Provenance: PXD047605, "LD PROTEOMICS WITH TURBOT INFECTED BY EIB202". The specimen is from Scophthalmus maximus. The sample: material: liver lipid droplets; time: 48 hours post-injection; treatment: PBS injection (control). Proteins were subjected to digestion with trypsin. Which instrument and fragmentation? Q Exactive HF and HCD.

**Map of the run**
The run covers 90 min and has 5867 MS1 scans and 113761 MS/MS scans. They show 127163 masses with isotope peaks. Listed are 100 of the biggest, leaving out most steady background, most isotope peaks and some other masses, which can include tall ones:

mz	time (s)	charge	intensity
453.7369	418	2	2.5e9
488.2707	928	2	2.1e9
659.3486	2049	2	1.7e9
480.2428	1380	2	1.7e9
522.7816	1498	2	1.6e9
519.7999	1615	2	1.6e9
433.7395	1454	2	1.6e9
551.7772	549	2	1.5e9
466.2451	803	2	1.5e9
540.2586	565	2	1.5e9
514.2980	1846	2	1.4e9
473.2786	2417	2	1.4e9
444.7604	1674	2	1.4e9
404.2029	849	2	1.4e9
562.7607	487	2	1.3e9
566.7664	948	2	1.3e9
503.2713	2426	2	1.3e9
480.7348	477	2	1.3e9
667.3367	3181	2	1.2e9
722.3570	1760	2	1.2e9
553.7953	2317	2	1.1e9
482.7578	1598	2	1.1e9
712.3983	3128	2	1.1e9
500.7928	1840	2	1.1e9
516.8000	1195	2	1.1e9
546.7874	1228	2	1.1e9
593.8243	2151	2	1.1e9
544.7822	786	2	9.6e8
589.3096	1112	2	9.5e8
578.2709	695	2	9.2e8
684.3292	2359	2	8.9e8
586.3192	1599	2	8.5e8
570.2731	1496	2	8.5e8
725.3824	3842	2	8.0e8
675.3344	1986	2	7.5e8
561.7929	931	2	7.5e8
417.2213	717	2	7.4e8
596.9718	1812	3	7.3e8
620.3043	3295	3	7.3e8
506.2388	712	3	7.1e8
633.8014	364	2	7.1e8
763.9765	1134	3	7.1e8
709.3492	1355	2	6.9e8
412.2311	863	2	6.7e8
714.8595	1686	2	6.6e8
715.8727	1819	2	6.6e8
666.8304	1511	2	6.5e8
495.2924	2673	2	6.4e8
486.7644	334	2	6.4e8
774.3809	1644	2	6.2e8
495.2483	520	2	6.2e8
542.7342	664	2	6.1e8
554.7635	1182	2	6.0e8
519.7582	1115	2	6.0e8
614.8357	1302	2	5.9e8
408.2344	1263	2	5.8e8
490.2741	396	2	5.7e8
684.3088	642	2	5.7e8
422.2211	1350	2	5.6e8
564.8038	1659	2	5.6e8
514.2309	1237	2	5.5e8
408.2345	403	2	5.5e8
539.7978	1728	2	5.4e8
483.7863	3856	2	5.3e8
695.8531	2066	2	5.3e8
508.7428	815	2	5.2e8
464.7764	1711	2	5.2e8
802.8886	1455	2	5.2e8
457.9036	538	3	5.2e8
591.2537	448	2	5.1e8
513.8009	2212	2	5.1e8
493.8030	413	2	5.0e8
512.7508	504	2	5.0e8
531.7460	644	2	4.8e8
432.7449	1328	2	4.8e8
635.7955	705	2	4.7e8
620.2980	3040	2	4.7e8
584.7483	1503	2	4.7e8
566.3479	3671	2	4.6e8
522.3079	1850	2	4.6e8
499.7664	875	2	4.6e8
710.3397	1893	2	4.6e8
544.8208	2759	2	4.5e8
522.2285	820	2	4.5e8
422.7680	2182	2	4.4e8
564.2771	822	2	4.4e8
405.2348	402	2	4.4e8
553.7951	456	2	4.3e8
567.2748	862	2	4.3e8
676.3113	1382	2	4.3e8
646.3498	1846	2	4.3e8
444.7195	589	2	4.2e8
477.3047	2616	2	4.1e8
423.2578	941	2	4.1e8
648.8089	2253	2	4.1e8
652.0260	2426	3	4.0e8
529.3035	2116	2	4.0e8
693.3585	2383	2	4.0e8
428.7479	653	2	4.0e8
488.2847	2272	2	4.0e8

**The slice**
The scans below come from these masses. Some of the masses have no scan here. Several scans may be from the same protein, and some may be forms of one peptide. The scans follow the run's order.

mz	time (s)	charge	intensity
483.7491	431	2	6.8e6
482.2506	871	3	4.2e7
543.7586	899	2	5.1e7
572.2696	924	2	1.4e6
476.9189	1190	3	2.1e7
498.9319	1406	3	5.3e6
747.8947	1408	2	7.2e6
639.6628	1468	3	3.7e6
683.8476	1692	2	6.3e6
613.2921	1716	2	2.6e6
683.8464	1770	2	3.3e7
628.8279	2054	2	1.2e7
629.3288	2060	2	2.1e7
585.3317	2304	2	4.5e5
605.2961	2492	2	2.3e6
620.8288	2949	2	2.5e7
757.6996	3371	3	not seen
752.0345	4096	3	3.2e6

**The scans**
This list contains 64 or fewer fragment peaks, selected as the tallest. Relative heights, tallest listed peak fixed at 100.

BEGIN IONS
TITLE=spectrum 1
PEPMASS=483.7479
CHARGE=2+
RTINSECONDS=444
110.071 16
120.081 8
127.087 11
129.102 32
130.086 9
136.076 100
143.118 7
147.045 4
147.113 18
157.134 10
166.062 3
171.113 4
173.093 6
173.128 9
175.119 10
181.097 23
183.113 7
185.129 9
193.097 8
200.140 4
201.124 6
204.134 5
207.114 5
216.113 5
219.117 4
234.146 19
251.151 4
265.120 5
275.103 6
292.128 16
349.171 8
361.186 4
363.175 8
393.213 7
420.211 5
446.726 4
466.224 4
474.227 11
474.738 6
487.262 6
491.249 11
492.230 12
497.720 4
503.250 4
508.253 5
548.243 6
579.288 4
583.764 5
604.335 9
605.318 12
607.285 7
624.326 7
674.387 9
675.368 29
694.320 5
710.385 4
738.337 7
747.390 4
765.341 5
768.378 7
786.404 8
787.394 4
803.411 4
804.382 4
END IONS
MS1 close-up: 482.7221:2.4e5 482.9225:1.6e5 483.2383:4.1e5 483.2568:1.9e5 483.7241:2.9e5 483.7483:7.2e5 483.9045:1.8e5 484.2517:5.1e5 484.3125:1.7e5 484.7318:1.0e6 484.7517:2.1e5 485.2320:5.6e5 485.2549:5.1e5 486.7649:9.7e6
Fragment ions: 129.102 [y1-H2O], 130.086 [y1-NH3], 136.076 [Y immonium], 147.113 [y1], 157.134 [internal AI-CO], 185.129 [internal AI], 234.146 [y2], 275.103 [b2-NH3], 292.128 [b2], 349.171 [y3], 393.213 [y8-H2O²⁺], 420.211 [y4], 474.227 [y5-NH3], 474.738 [parent-H2O²⁺], 491.249 [y5], 604.335 [y6], 675.368 [y7], 786.404 [y8-NH3], 803.411 [y8]
Interpretation: YQAIAAN[+0.9840]SK
Reliability: 99%

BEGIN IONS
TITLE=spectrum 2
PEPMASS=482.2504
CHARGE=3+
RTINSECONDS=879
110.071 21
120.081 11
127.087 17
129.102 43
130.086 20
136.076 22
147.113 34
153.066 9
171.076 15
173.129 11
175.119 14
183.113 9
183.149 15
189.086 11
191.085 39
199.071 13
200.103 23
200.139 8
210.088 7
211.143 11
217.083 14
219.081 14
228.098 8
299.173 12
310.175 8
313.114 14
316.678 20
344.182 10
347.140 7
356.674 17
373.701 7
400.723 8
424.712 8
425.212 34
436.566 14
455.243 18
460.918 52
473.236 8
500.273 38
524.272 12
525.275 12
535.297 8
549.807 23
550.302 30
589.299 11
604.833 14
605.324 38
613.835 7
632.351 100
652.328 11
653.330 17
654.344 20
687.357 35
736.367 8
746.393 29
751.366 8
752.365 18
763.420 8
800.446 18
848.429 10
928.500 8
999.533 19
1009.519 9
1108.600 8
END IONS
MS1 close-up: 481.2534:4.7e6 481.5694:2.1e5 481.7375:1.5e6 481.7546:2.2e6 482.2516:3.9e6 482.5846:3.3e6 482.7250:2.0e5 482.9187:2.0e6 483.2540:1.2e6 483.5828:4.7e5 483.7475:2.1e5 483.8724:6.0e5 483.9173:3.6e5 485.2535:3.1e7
Fragment ions: 110.071 [H immonium], 120.081 [F immonium], 129.102 [y1-H2O], 130.086 [y1-NH3], 147.113 [y1], 191.085 [a2], 219.081 [b2], 299.173 [internal AQV], 344.182 [y5²⁺], 347.140 [b3], 400.723 [y6²⁺], 460.918 [parent-CH4SO³⁺], 500.273 [y8²⁺], 549.807 [y9²⁺], 550.302 [y4], 605.324 [y10-NH3²⁺], 613.835 [y10²⁺], 687.357 [y5], 800.446 [y6], 928.500 [y7], 999.533 [y8]
Interpretation: M[+15.9949]AQVAQIHFQQK
Reliability: 99%

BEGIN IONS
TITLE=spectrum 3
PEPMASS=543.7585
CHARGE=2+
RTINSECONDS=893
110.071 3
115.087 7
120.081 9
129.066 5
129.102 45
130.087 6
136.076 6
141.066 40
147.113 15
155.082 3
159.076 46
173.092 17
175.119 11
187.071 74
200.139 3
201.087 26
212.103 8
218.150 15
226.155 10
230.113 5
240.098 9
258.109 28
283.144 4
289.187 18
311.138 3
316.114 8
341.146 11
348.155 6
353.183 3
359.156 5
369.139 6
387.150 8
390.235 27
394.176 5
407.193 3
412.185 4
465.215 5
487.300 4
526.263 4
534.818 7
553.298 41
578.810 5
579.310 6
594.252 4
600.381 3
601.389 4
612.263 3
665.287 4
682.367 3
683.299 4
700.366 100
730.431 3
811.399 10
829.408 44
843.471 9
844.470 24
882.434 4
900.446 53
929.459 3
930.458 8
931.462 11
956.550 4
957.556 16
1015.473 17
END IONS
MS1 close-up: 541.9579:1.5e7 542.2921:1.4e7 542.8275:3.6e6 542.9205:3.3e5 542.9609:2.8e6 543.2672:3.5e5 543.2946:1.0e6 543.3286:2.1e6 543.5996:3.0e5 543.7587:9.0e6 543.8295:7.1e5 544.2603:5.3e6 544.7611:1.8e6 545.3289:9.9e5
Fragment ions: 120.081 [F immonium], 129.102 [y1-H2O], 130.087 [y1-NH3], 136.076 [Y immonium], 147.113 [y1], 155.082 [internal TA-H2O], 159.076 [a2], 173.092 [internal TA], 187.071 [b2], 200.139 [y2-H2O], 201.087 [internal AE], 218.150 [y2], 230.113 [a3], 240.098 [b3-H2O], 258.109 [b3], 283.144 [internal FY-CO], 289.187 [y3], 311.138 [internal FY], 316.114 [internal DAE], 348.155 [internal AEF], 359.156 [a4], 369.139 [b4-H2O], 387.150 [b4], 390.235 [y4], 394.176 [internal FYT-H2O], 407.193 [internal YTAA], 412.185 [internal FYT], 553.298 [y5], 700.366 [y6], 811.399 [y7-H2O], 829.408 [y7], 882.434 [y8-H2O], 900.446 [y8], 1015.473 [y9]
Interpretation: ADAEFYTAAK
Reliability: 99%
Probable second peptide in the scan: KLNEILQAR, charge 2, m/z 542.83; its peaks: 175.119 [y1], 487.300 [y4], 600.381 [y5], 843.471 [y7], 956.550 [y8]

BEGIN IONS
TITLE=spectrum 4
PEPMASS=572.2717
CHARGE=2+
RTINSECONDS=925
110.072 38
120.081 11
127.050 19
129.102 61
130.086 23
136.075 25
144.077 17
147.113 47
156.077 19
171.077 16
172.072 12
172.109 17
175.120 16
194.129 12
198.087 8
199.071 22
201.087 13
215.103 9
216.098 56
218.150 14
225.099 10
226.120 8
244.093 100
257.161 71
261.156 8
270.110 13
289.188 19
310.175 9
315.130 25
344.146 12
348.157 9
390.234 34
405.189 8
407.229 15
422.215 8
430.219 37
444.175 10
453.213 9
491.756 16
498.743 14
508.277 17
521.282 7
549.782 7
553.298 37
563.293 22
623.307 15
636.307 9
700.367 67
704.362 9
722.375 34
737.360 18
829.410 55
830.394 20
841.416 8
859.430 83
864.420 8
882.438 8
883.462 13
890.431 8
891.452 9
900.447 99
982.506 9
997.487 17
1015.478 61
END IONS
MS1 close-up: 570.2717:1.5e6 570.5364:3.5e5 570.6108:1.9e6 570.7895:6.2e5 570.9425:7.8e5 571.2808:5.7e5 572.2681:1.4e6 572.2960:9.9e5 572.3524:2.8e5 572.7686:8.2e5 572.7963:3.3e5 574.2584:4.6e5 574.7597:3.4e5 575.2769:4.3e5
Relative to scan 3, the neutral mass is about 57.03 Da heavier. Shared peaks include scan 3's y2, y3, y4, y5, y6, y7, y8 and y9. Shifted by that mass: that scan's b2 to 244.093, b3 to 315.130, b4 to 444.175.
Fragment ions: 120.081 [F immonium], 129.102 [y1-H2O], 130.086 [y1-NH3], 136.075 [Y immonium], 147.113 [y1], 201.087 [internal AE], 216.098 [a2], 218.150 [y2], 244.093 [b2], 289.188 [y3], 315.130 [b3], 348.157 [internal AEF], 390.234 [y4], 444.175 [b4], 553.298 [y5], 700.367 [y6], 829.410 [y7], 882.438 [y8-H2O], 900.447 [y8], 1015.478 [y9]
Interpretation: [+57.0215]-ADAEFYTAAK
Reliability: 85%

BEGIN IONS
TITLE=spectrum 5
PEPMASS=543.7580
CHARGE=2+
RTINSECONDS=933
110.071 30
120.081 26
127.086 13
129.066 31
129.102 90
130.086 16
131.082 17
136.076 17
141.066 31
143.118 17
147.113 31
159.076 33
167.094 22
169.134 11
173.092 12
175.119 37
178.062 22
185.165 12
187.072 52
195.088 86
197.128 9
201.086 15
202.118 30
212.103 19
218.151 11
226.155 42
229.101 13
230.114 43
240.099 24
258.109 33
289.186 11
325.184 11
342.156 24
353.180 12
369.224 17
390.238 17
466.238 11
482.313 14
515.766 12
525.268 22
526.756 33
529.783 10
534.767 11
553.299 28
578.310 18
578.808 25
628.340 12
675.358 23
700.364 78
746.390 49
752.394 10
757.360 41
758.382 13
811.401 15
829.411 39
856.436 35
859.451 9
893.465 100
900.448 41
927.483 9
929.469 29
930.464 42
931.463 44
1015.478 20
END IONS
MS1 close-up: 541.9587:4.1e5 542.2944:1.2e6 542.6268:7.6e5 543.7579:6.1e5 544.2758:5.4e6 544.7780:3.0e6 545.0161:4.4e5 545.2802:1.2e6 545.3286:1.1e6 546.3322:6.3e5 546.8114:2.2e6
Same precursor as scan 3. Shared peaks include scan 3's y2, y3, y4, y5, y6, y7, y8 and y9.
Fragment ions: 120.081 [F immonium], 129.102 [y1-H2O], 130.086 [y1-NH3], 136.076 [Y immonium], 147.113 [y1], 159.076 [a2], 187.072 [b2], 218.151 [y2], 230.114 [a3], 240.099 [b3-H2O], 258.109 [b3], 289.186 [y3], 390.238 [y4], 553.299 [y5], 700.364 [y6], 811.401 [y7-H2O], 829.411 [y7], 900.448 [y8], 1015.478 [y9]
Interpretation: ADAEFYTAAK
Reliability: 99%

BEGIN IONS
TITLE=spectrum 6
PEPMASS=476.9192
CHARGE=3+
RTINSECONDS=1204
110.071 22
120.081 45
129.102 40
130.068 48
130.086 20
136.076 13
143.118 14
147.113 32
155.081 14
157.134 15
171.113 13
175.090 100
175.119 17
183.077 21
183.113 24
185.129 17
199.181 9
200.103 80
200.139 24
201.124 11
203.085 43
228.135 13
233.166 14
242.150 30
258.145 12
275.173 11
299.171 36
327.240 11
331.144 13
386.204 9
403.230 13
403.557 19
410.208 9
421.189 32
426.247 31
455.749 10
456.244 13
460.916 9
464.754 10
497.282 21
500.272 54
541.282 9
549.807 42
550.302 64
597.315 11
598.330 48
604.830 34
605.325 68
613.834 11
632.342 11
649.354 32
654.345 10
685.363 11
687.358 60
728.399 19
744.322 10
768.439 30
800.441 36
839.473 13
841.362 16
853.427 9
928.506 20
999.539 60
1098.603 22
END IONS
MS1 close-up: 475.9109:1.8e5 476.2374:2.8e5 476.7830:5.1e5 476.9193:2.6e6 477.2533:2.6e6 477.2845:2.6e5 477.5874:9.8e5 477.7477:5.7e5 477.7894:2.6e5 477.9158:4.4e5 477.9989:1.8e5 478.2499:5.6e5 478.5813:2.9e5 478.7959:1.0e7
Relative to scan 2, this peptide measures about 15.99 Da lighter. Recurring here: scan 2's y4, y5, y6, y7, y8, y8²⁺, y9²⁺ and y10²⁺. Moved by the same mass: that scan's b2 to 203.085, b3 to 331.144.
Fragment ions: 110.071 [H immonium], 120.081 [F immonium], 129.102 [y1-H2O], 130.086 [y1-NH3], 143.118 [internal VA-CO], 147.113 [y1], 171.113 [internal VA], 175.090 [a2], 200.103 [internal AQ], 200.139 [internal QV-CO], 203.085 [b2], 228.135 [internal QV], 242.150 [internal QI], 258.145 [y2-NH3], 275.173 [y2], 299.171 [internal AQV], 331.144 [b3], 386.204 [y3-NH3], 403.230 [y3], 456.244 [y7-NH3²⁺], 464.754 [y7²⁺], 500.272 [y8²⁺], 549.807 [y9²⁺], 550.302 [y4], 605.325 [y10-NH3²⁺], 613.834 [y10²⁺], 649.354 [y11²⁺], 687.358 [y5], 800.441 [y6], 928.506 [y7], 999.539 [y8], 1098.603 [y9]
Interpretation: MAQVAQIHFQQK
Reliability: 99%

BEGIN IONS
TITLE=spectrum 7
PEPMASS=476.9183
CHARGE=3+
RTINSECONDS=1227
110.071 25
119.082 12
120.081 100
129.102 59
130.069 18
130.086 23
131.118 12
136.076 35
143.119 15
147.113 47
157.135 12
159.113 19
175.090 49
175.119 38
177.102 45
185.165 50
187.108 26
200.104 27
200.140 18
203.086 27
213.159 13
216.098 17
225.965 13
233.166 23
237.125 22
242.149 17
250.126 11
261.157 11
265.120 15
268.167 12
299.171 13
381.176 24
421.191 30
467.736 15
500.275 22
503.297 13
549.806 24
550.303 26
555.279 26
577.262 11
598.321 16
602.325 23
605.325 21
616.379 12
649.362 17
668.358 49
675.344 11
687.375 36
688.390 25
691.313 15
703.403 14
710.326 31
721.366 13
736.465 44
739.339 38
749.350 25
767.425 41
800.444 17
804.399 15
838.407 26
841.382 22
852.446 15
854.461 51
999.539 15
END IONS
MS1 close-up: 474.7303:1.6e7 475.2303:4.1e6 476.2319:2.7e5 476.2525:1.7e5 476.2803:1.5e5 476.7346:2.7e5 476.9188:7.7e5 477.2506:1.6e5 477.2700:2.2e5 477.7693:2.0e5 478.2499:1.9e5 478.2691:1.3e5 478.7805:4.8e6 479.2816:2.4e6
Same precursor as scan 6 and at about the same time. Recurring here: that scan's b2, y1, y4, y6, y8, y8²⁺, y9²⁺ and y11²⁺.
Fragment ions: 110.071 [H immonium], 120.081 [F immonium], 129.102 [y1-H2O], 130.086 [y1-NH3], 147.113 [y1], 175.090 [a2], 203.086 [b2], 299.171 [internal AQV], 500.275 [y8²⁺], 549.806 [y9²⁺], 550.303 [y4], 605.325 [y10-NH3²⁺], 649.362 [y11²⁺], 800.444 [y6], 999.539 [y8]
Interpretation: MAQVAQIHFQQK
Reliability: 99%

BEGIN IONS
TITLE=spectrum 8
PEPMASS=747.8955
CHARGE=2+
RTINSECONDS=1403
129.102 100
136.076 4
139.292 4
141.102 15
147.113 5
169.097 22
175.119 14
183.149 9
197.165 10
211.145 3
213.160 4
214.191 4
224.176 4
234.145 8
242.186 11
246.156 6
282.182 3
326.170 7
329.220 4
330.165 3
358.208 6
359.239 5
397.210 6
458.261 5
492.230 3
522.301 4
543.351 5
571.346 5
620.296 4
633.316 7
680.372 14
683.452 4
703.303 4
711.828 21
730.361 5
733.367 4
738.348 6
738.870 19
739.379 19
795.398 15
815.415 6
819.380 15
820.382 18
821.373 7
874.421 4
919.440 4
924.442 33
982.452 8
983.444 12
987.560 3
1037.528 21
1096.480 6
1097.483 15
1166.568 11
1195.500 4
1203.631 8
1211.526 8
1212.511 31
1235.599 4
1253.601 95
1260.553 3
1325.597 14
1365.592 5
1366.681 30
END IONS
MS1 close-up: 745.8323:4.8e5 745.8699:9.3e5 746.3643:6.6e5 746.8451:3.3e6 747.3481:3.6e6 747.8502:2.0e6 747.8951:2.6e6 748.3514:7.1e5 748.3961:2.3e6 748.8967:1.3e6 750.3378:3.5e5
Fragment ions: 136.076 [Y immonium], 175.119 [y1], 214.191 [a2], 224.176 [b2-H2O], 242.186 [b2], 246.156 [y2], 329.220 [b3], 330.165 [internal ISE], 359.239 [y3], 458.261 [b4], 522.301 [y4], 543.351 [a5], 571.346 [b5], 680.372 [y6], 739.379 [parent-NH3²⁺], 795.398 [y7], 815.415 [b7], 924.442 [y8], 1037.528 [y9], 1166.568 [y10], 1235.599 [y11-H2O], 1253.601 [y11], 1366.681 [y12]
Interpretation: KISEIEDSAYLAR
Reliability: 99%

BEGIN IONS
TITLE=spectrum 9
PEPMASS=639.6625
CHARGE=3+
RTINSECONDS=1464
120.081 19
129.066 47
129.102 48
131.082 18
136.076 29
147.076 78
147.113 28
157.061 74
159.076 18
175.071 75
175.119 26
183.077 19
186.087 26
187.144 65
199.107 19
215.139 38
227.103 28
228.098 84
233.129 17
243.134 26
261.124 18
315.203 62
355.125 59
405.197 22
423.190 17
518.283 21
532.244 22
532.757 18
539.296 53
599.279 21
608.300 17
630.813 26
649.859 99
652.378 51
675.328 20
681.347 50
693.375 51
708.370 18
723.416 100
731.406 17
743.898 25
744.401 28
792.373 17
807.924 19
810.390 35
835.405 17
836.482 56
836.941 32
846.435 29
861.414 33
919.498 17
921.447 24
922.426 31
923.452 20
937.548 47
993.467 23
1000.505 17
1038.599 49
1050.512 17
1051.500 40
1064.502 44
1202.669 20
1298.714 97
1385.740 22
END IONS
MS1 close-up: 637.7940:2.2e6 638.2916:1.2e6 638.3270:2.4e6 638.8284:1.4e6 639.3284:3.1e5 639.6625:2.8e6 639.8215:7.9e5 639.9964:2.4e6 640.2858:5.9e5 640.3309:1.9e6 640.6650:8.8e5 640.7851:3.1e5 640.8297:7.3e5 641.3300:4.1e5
Fragment ions: 129.066 [internal AG], 129.102 [y1-H2O], 131.082 [internal SA-CO], 136.076 [Y immonium], 147.076 [a2], 147.113 [y1], 157.061 [b2-H2O], 159.076 [internal SA], 175.071 [b2], 186.087 [internal AGG], 187.144 [internal TL-CO], 215.139 [internal TL], 228.098 [b3-H2O], 233.129 [internal PY-CO], 261.124 [internal PY], 315.203 [y3], 539.296 [y5], 649.859 [y12²⁺], 652.378 [y6], 693.375 [y13²⁺], 723.416 [y7], 743.898 [y14²⁺], 744.401 [y14²⁺ iso1], 807.924 [y16²⁺], 937.548 [y9], 1038.599 [y10], 1298.714 [y12], 1385.740 [y13]
Interpretation: SSAGGATSPYTTLAISHPAK
Reliability: 99%

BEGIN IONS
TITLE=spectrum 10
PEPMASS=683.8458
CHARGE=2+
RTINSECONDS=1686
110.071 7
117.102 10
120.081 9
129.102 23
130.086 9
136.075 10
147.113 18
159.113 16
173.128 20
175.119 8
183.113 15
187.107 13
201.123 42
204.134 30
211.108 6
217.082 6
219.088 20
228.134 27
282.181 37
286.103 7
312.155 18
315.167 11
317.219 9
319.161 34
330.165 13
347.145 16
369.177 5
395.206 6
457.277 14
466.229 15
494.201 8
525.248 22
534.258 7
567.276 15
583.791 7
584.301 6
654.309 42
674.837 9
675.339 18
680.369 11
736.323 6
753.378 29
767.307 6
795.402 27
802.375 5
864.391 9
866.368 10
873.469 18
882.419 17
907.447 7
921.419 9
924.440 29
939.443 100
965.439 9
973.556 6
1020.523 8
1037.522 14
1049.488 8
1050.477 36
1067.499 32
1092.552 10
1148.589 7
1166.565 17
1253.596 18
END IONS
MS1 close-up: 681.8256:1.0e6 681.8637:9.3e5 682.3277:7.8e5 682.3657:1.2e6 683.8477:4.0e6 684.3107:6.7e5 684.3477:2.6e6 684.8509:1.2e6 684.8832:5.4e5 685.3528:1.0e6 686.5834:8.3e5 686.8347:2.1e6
Against scan 8, this peptide measures about 128.10 Da lighter. The peaks in common include scan 8's y1, y6, y7, y8, y9, y10 and y11. Moved by the same mass: that scan's b3 to 201.123 (b2 here), b4 to 330.165 (b3 here).
Fragment ions: 136.075 [Y immonium], 173.128 [a2], 175.119 [y1], 183.113 [b2-H2O], 201.123 [b2], 312.155 [b3-H2O], 330.165 [b3], 583.791 [y10²⁺], 674.837 [parent-H2O²⁺], 675.339 [parent-NH3²⁺], 680.369 [y6], 795.402 [y7], 924.440 [y8], 1037.522 [y9], 1166.565 [y10], 1253.596 [y11]
Interpretation: ISEIEDSAYLAR
Reliability: 99%

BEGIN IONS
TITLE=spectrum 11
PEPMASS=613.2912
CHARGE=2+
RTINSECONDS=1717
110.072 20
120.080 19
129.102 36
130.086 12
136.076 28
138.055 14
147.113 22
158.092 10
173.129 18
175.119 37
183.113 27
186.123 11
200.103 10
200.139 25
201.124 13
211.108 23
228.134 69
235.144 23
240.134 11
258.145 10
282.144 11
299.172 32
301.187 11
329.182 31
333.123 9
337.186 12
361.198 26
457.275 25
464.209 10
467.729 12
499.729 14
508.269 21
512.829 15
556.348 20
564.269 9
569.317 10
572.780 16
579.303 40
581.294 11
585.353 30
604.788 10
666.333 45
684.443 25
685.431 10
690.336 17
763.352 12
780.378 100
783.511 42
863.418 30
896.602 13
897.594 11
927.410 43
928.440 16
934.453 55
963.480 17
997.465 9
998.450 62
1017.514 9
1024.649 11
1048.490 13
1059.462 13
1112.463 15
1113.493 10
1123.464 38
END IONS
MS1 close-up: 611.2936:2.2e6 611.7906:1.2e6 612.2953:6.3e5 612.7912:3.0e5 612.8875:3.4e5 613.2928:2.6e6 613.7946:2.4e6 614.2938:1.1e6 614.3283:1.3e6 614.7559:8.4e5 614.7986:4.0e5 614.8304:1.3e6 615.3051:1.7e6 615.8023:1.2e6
Fragment ions: 120.080 [F immonium], 158.092 [y1-NH3], 175.119 [y1], 200.139 [a2], 211.108 [b2-NH3], 228.134 [b2], 282.144 [b3-NH3], 299.172 [b3], 333.123 [internal NAM[+15.9949]], 361.198 [y2], 464.209 [y7²⁺], 467.729 [y8-CH4SO²⁺], 499.729 [y8²⁺], 508.269 [y3], 579.303 [y4], 581.294 [parent-CH4SO²⁺], 666.333 [y5], 763.352 [y6-NH3], 780.378 [y6], 863.418 [y7-CH4SO], 927.410 [y7], 934.453 [y8-CH4SO], 998.450 [y8], 1048.490 [y9-CH4SO]
Interpretation: LNAM[+15.9949]NSAFWR
Reliability: 99%

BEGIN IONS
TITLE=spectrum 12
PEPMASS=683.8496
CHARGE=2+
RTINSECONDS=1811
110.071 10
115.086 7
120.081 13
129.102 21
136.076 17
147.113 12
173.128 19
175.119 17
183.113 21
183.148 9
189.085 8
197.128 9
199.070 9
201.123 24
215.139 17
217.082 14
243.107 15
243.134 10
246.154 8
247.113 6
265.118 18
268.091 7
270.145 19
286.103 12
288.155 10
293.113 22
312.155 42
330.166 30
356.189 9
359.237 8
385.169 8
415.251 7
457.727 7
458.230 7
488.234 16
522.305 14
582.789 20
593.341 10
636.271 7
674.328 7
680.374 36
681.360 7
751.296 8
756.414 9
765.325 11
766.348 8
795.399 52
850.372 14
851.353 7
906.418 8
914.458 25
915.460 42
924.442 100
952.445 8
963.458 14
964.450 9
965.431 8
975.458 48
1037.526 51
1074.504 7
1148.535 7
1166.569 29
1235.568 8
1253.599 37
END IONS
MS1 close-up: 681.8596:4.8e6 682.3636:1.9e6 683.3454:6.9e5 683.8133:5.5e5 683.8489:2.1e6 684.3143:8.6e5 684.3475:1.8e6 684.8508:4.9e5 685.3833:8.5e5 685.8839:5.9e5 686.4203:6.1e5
Same precursor as scan 10, but 2 min later. Recurring here: scan 10's b3, y1, y6, y7, y8, y9, y10 and y11.
Fragment ions: 136.076 [Y immonium], 173.128 [a2], 175.119 [y1], 183.113 [b2-H2O], 189.085 [internal SE-CO], 199.070 [internal SE-H2O], 201.123 [b2], 215.139 [internal EI-CO], 217.082 [internal SE], 243.134 [internal EI], 246.154 [y2], 312.155 [b3-H2O], 330.166 [b3], 359.237 [y3], 522.305 [y4], 593.341 [y5], 680.374 [y6], 795.399 [y7], 924.442 [y8], 1037.526 [y9], 1166.569 [y10], 1253.599 [y11]
Interpretation: ISEIEDSAYLAR
Reliability: 99%

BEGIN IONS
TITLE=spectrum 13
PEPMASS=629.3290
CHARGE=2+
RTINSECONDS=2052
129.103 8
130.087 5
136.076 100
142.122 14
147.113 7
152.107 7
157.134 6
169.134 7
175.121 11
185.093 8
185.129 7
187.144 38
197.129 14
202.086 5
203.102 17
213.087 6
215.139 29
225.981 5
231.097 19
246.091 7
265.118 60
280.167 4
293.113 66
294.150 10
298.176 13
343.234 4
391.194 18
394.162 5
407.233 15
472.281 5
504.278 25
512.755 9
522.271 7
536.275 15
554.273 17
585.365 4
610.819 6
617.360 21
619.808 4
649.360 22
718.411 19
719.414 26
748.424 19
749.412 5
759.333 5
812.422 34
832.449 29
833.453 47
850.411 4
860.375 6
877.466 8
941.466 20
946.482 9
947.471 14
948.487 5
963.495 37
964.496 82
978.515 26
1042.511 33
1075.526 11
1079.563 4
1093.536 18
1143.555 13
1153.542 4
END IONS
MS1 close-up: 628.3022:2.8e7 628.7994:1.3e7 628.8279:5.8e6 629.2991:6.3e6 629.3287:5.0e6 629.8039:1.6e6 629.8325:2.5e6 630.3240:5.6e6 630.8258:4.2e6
Fragment ions: 129.103 [y1-H2O], 130.087 [y1-NH3], 136.076 [Y immonium], 147.113 [y1], 187.144 [a2], 197.129 [b2-H2O], 215.139 [b2], 294.150 [y2], 298.176 [b3-H2O], 343.234 [y3-CH4SO], 394.162 [internal TEY], 407.233 [y3], 512.755 [y8-H2O²⁺], 536.275 [y4], 585.365 [y5-CH4SO], 649.360 [y5], 748.424 [y6-CH4SO], 812.422 [y6], 850.411 [b7], 877.466 [y7-CH4SO], 941.466 [y7], 963.495 [b8], 964.496 [b8 iso1], 978.515 [y8-CH4SO], 1042.511 [y8], 1079.563 [y9-CH4SO], 1143.555 [y9]
Interpretation: LTTEYLELM[+15.9949]K picked at isotope +1
Reliability: 99%

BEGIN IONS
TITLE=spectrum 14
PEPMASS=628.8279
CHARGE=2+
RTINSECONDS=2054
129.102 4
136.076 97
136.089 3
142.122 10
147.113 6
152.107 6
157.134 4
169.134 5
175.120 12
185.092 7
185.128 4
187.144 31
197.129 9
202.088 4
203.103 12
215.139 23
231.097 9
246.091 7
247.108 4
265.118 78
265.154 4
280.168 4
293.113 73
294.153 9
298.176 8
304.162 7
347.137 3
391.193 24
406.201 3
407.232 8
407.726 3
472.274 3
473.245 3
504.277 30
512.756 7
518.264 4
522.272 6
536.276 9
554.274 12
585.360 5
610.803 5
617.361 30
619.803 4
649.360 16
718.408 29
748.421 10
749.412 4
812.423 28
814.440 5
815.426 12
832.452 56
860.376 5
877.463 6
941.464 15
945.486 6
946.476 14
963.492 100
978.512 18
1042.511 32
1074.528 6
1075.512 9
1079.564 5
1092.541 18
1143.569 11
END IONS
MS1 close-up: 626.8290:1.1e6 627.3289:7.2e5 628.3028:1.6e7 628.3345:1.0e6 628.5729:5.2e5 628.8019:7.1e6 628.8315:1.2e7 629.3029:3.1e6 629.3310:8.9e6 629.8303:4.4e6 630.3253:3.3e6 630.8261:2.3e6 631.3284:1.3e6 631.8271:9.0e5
Fragment ions: 129.102 [y1-H2O], 136.076 [Y immonium], 147.113 [y1], 185.092 [internal TT-H2O], 187.144 [a2], 197.129 [b2-H2O], 203.103 [internal TT], 215.139 [b2], 231.097 [internal TE], 298.176 [b3-H2O], 407.232 [y3], 472.274 [y4-CH4SO], 512.756 [y8-H2O²⁺], 518.264 [y4-H2O], 536.276 [y4], 585.360 [y5-CH4SO], 649.360 [y5], 748.421 [y6-CH4SO], 812.423 [y6], 877.463 [y7-CH4SO], 941.464 [y7], 945.486 [b8-H2O], 978.512 [y8-CH4SO], 1042.511 [y8], 1079.564 [y9-CH4SO], 1092.541 [b9-H2O], 1143.569 [y9]
Interpretation: LTTEYLELM[+15.9949]K
Reliability: 99%
Probable second peptide in the scan: YEMNTLLSER, charge 2, m/z 628.30; its peaks: 175.120 [y1], 293.113 [b2], 304.162 [y2], 391.193 [y3], 504.277 [y4], 617.361 [y5], 718.408 [y6], 832.452 [y7], 963.492 [y8]

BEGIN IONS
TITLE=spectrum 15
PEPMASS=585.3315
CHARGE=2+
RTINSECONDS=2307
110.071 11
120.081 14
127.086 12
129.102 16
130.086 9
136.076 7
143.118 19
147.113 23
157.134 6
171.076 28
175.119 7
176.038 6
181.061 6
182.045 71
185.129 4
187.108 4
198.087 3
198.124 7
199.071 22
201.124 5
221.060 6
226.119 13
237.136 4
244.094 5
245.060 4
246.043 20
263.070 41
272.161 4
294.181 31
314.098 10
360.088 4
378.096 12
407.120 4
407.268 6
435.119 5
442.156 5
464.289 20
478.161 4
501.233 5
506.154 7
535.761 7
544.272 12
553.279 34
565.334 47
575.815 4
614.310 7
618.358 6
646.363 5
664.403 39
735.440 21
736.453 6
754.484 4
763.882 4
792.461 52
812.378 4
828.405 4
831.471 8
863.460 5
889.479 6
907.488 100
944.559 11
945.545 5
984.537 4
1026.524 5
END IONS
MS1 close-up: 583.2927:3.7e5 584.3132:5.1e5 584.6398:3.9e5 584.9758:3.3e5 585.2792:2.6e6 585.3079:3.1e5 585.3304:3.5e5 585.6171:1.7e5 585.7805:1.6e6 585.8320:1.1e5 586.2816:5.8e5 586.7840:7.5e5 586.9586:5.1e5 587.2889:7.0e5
Fragment ions: no assignments
Interpretation: unassigned
Part of the spectrum fits: DM[+15.9949]DGAVTGLFK, charge 2, m/z 585.28; its peaks: 147.113 [y1], 263.070 [b2], 294.181 [y2], 378.096 [b3], 407.268 [y3], 435.119 [b4], 464.289 [y4], 506.154 [b5], 565.334 [y5], 664.403 [y6], 735.440 [y7], 792.461 [y8], 907.488 [y9]

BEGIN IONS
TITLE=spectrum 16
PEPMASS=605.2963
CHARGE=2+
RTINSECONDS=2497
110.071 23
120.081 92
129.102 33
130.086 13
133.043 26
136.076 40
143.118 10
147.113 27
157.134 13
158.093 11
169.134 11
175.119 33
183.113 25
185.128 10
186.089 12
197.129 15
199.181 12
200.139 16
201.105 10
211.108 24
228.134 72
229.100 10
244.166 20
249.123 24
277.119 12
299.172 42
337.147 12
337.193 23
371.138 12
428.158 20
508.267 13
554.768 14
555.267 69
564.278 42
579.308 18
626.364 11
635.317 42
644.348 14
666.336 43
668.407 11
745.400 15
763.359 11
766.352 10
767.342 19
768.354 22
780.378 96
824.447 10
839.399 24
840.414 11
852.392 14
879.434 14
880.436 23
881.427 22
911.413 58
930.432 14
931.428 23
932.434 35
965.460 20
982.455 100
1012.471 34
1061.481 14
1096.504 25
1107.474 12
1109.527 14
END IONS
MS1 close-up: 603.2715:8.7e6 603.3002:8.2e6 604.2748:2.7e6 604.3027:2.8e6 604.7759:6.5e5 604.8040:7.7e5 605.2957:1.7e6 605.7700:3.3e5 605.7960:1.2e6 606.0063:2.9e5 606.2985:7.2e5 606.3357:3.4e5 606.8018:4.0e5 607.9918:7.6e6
Relative to scan 11, this peptide measures about 15.99 Da lighter. The peaks in common include scan 11's b2, b3, y1, y3, y4, y5 and y6. Shifted by that mass: that scan's y7 to 911.413, y8 to 982.455.
Fragment ions: 120.081 [F immonium], 158.093 [y1-NH3], 175.119 [y1], 186.089 [internal NA], 200.139 [a2], 211.108 [b2-NH3], 228.134 [b2], 299.172 [b3], 508.267 [y3], 579.308 [y4], 666.336 [y5], 763.359 [y6-NH3], 780.378 [y6], 911.413 [y7], 982.455 [y8], 1096.504 [y9]
Interpretation: LNAMNSAFWR
Reliability: 99%

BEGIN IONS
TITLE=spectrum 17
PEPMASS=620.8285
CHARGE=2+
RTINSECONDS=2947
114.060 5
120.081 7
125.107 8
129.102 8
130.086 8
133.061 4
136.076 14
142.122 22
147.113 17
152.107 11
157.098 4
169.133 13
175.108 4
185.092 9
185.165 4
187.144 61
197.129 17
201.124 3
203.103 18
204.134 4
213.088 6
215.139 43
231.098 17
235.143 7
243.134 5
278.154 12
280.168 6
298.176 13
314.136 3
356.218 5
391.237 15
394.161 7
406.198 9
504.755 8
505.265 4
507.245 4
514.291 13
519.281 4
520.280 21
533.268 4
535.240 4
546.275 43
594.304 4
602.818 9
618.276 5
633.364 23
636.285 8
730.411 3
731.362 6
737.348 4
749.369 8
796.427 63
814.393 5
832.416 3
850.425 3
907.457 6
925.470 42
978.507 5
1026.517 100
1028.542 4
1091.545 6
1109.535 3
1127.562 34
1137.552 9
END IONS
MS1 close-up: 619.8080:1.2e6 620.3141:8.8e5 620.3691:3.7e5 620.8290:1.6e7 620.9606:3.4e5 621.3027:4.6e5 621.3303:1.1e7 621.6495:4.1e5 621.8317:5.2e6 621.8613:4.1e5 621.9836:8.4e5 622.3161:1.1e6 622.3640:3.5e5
Relative to scan 14, the neutral mass is about 16.00 Da lighter. The peaks in common include scan 14's b2 and y1. Moved by the same mass: that scan's y3 to 391.237, y4 to 520.280, y5 to 633.364, y6 to 796.427, y7 to 925.470.
Fragment ions: 129.102 [y1-H2O], 130.086 [y1-NH3], 136.076 [Y immonium], 147.113 [y1], 175.108 [internal TT-CO], 185.092 [internal TT-H2O], 187.144 [a2], 197.129 [b2-H2O], 203.103 [internal TT], 213.088 [internal TE-H2O], 215.139 [b2], 231.098 [internal TE], 243.134 [internal LE], 278.154 [y2], 298.176 [b3-H2O], 356.218 [internal LEL], 391.237 [y3], 394.161 [internal TEY], 406.198 [internal EYL], 504.755 [y8-H2O²⁺], 507.245 [internal TEYL], 519.281 [internal YLEL], 520.280 [y4], 535.240 [internal EYLE], 633.364 [y5], 796.427 [y6], 832.416 [b7-H2O], 850.425 [b7], 907.457 [y7-H2O], 925.470 [y7], 1026.517 [y8], 1127.562 [y9]
Interpretation: LTTEYLELMK
Reliability: 99%

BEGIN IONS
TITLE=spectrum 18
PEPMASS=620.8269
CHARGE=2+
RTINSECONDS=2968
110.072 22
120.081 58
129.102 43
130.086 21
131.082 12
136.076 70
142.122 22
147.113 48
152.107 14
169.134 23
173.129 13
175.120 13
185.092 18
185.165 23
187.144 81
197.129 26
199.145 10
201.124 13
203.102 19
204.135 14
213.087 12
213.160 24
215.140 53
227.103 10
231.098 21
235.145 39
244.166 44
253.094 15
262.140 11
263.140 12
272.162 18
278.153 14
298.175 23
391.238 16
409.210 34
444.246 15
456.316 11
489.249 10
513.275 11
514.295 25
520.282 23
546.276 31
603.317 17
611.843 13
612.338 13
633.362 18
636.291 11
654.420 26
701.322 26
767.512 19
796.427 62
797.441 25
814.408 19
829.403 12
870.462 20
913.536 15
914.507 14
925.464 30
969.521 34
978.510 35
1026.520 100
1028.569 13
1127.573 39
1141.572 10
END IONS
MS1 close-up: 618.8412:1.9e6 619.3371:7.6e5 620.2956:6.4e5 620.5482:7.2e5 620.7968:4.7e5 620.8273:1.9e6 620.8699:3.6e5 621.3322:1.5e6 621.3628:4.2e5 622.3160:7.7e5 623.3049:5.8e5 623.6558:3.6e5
Same precursor as scan 17 and at about the same time. Shared peaks include scan 17's y2, y3, y4, y5, y6, y7, y8 and y9.
Fragment ions: 129.102 [y1-H2O], 130.086 [y1-NH3], 136.076 [Y immonium], 147.113 [y1], 187.144 [a2], 197.129 [b2-H2O], 215.140 [b2], 278.153 [y2], 298.175 [b3-H2O], 391.238 [y3], 520.282 [y4], 633.362 [y5], 796.427 [y6], 925.464 [y7], 1026.520 [y8], 1127.573 [y9]
Interpretation: LTTEYLELMK
Reliability: 99%

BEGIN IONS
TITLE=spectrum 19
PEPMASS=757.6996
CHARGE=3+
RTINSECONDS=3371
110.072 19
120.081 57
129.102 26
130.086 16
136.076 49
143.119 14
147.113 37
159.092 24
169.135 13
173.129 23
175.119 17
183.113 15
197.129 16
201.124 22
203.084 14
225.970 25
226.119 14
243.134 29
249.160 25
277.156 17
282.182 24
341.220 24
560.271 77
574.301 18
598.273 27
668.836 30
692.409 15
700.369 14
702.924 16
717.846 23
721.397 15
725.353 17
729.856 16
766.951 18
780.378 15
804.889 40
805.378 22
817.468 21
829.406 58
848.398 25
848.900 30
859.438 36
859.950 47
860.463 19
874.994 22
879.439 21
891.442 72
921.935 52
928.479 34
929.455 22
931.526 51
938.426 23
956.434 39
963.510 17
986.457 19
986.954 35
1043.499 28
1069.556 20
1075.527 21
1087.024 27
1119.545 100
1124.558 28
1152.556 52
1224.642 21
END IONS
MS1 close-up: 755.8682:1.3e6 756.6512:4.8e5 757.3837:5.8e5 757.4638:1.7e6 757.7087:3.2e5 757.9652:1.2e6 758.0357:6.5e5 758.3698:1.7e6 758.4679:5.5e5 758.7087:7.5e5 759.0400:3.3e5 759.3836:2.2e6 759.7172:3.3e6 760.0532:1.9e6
Fragment ions: 120.081 [F immonium], 129.102 [y1-H2O], 130.086 [y1-NH3], 136.076 [Y immonium], 147.113 [y1], 249.160 [a2], 277.156 [b2], 341.220 [y3], 700.369 [y7], 829.406 [y8], 928.479 [y9]
Interpretation: IYFGQDIPNM[+15.9949]FVEGTNSPPK picked at isotope +1
Reliability: 85%

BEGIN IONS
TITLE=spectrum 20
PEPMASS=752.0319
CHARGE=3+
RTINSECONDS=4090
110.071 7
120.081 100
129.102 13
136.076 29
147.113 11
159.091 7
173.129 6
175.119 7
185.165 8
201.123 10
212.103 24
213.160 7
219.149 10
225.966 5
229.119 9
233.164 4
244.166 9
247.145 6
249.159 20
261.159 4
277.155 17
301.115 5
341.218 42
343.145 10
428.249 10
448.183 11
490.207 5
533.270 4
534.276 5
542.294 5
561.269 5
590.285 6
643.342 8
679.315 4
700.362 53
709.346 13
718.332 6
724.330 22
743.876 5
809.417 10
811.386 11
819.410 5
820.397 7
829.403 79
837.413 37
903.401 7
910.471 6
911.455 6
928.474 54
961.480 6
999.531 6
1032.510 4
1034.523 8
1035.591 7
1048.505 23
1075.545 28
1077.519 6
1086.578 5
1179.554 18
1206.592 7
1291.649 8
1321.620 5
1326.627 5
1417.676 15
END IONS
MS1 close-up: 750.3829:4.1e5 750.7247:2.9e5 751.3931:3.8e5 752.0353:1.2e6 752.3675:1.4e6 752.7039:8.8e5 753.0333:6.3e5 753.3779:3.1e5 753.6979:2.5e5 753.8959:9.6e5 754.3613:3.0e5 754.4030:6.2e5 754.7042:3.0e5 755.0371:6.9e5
Fragment ions: 120.081 [F immonium], 129.102 [y1-H2O], 136.076 [Y immonium], 147.113 [y1], 201.123 [internal DI-CO], 212.103 [internal PN], 219.149 [internal FV-CO], 229.119 [internal DI], 244.166 [y2], 247.145 [internal FV], 249.159 [a2], 277.155 [b2], 301.115 [internal GQD], 341.218 [y3], 343.145 [internal PNM], 428.249 [y4], 448.183 [internal FGQD], 542.294 [y5], 643.342 [y6], 700.362 [y7], 709.346 [y13²⁺], 724.330 [b6], 809.417 [a7], 811.386 [y8-H2O], 819.410 [b7-H2O], 820.397 [b7-NH3], 829.403 [y8], 837.413 [b7], 910.471 [y9-H2O], 911.455 [y9-NH3], 928.474 [y9], 1048.505 [b9], 1075.545 [y10], 1179.554 [b10], 1206.592 [y11], 1326.627 [b11], 1417.676 [y13]
Interpretation: IYFGQDIPNMFVEGTNSPPK
Reliability: 99%

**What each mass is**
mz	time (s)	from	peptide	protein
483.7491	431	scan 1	YQAIAAN[+0.9840]SK	erlin1
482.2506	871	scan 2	M[+15.9949]AQVAQIHFQQK	erlin1
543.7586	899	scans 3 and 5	ADAEFYTAAK	erlin1
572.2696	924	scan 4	[+57.0215]-ADAEFYTAAK	erlin1
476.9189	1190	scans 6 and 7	MAQVAQIHFQQK	erlin1
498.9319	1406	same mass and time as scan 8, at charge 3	KISEIEDSAYLAR	erlin1
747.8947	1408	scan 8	KISEIEDSAYLAR	erlin1
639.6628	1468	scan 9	SSAGGATSPYTTLAISHPAK	ech1
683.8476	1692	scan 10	ISEIEDSAYLAR	erlin1
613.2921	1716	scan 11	LNAM[+15.9949]NSAFWR	ech1
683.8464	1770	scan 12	ISEIEDSAYLAR	erlin1
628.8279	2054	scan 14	LTTEYLELM[+15.9949]K	erlin1
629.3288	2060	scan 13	LTTEYLELM[+15.9949]K picked at isotope +1	erlin1
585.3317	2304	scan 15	unknown	-
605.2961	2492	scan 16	LNAMNSAFWR	ech1
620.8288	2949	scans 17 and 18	LTTEYLELMK	erlin1
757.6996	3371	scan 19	IYFGQDIPNM[+15.9949]FVEGTNSPPK picked at isotope +1	erlin1
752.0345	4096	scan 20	IYFGQDIPNMFVEGTNSPPK	erlin1

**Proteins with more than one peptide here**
- Scans 1, 2, 3, 4, 5, 6, 7, 8, 10, 12, 13, 14, 17, 18, 19 and 20: 7 peptides of Erlin-1 (erlin1, A0A8D3BXW9). These scans cover residues 223-234, 243-255, 260-269 and 278-316 of its 345 residues.
- Scans 9, 11 and 16: 2 peptides of Delta(3,5)-Delta(2,4)-dienoyl-CoA isomerase, mitochondrial (ech1, A0A8D3E7B8). These scans cover residues 81-100 and 113-122 of its 363 residues.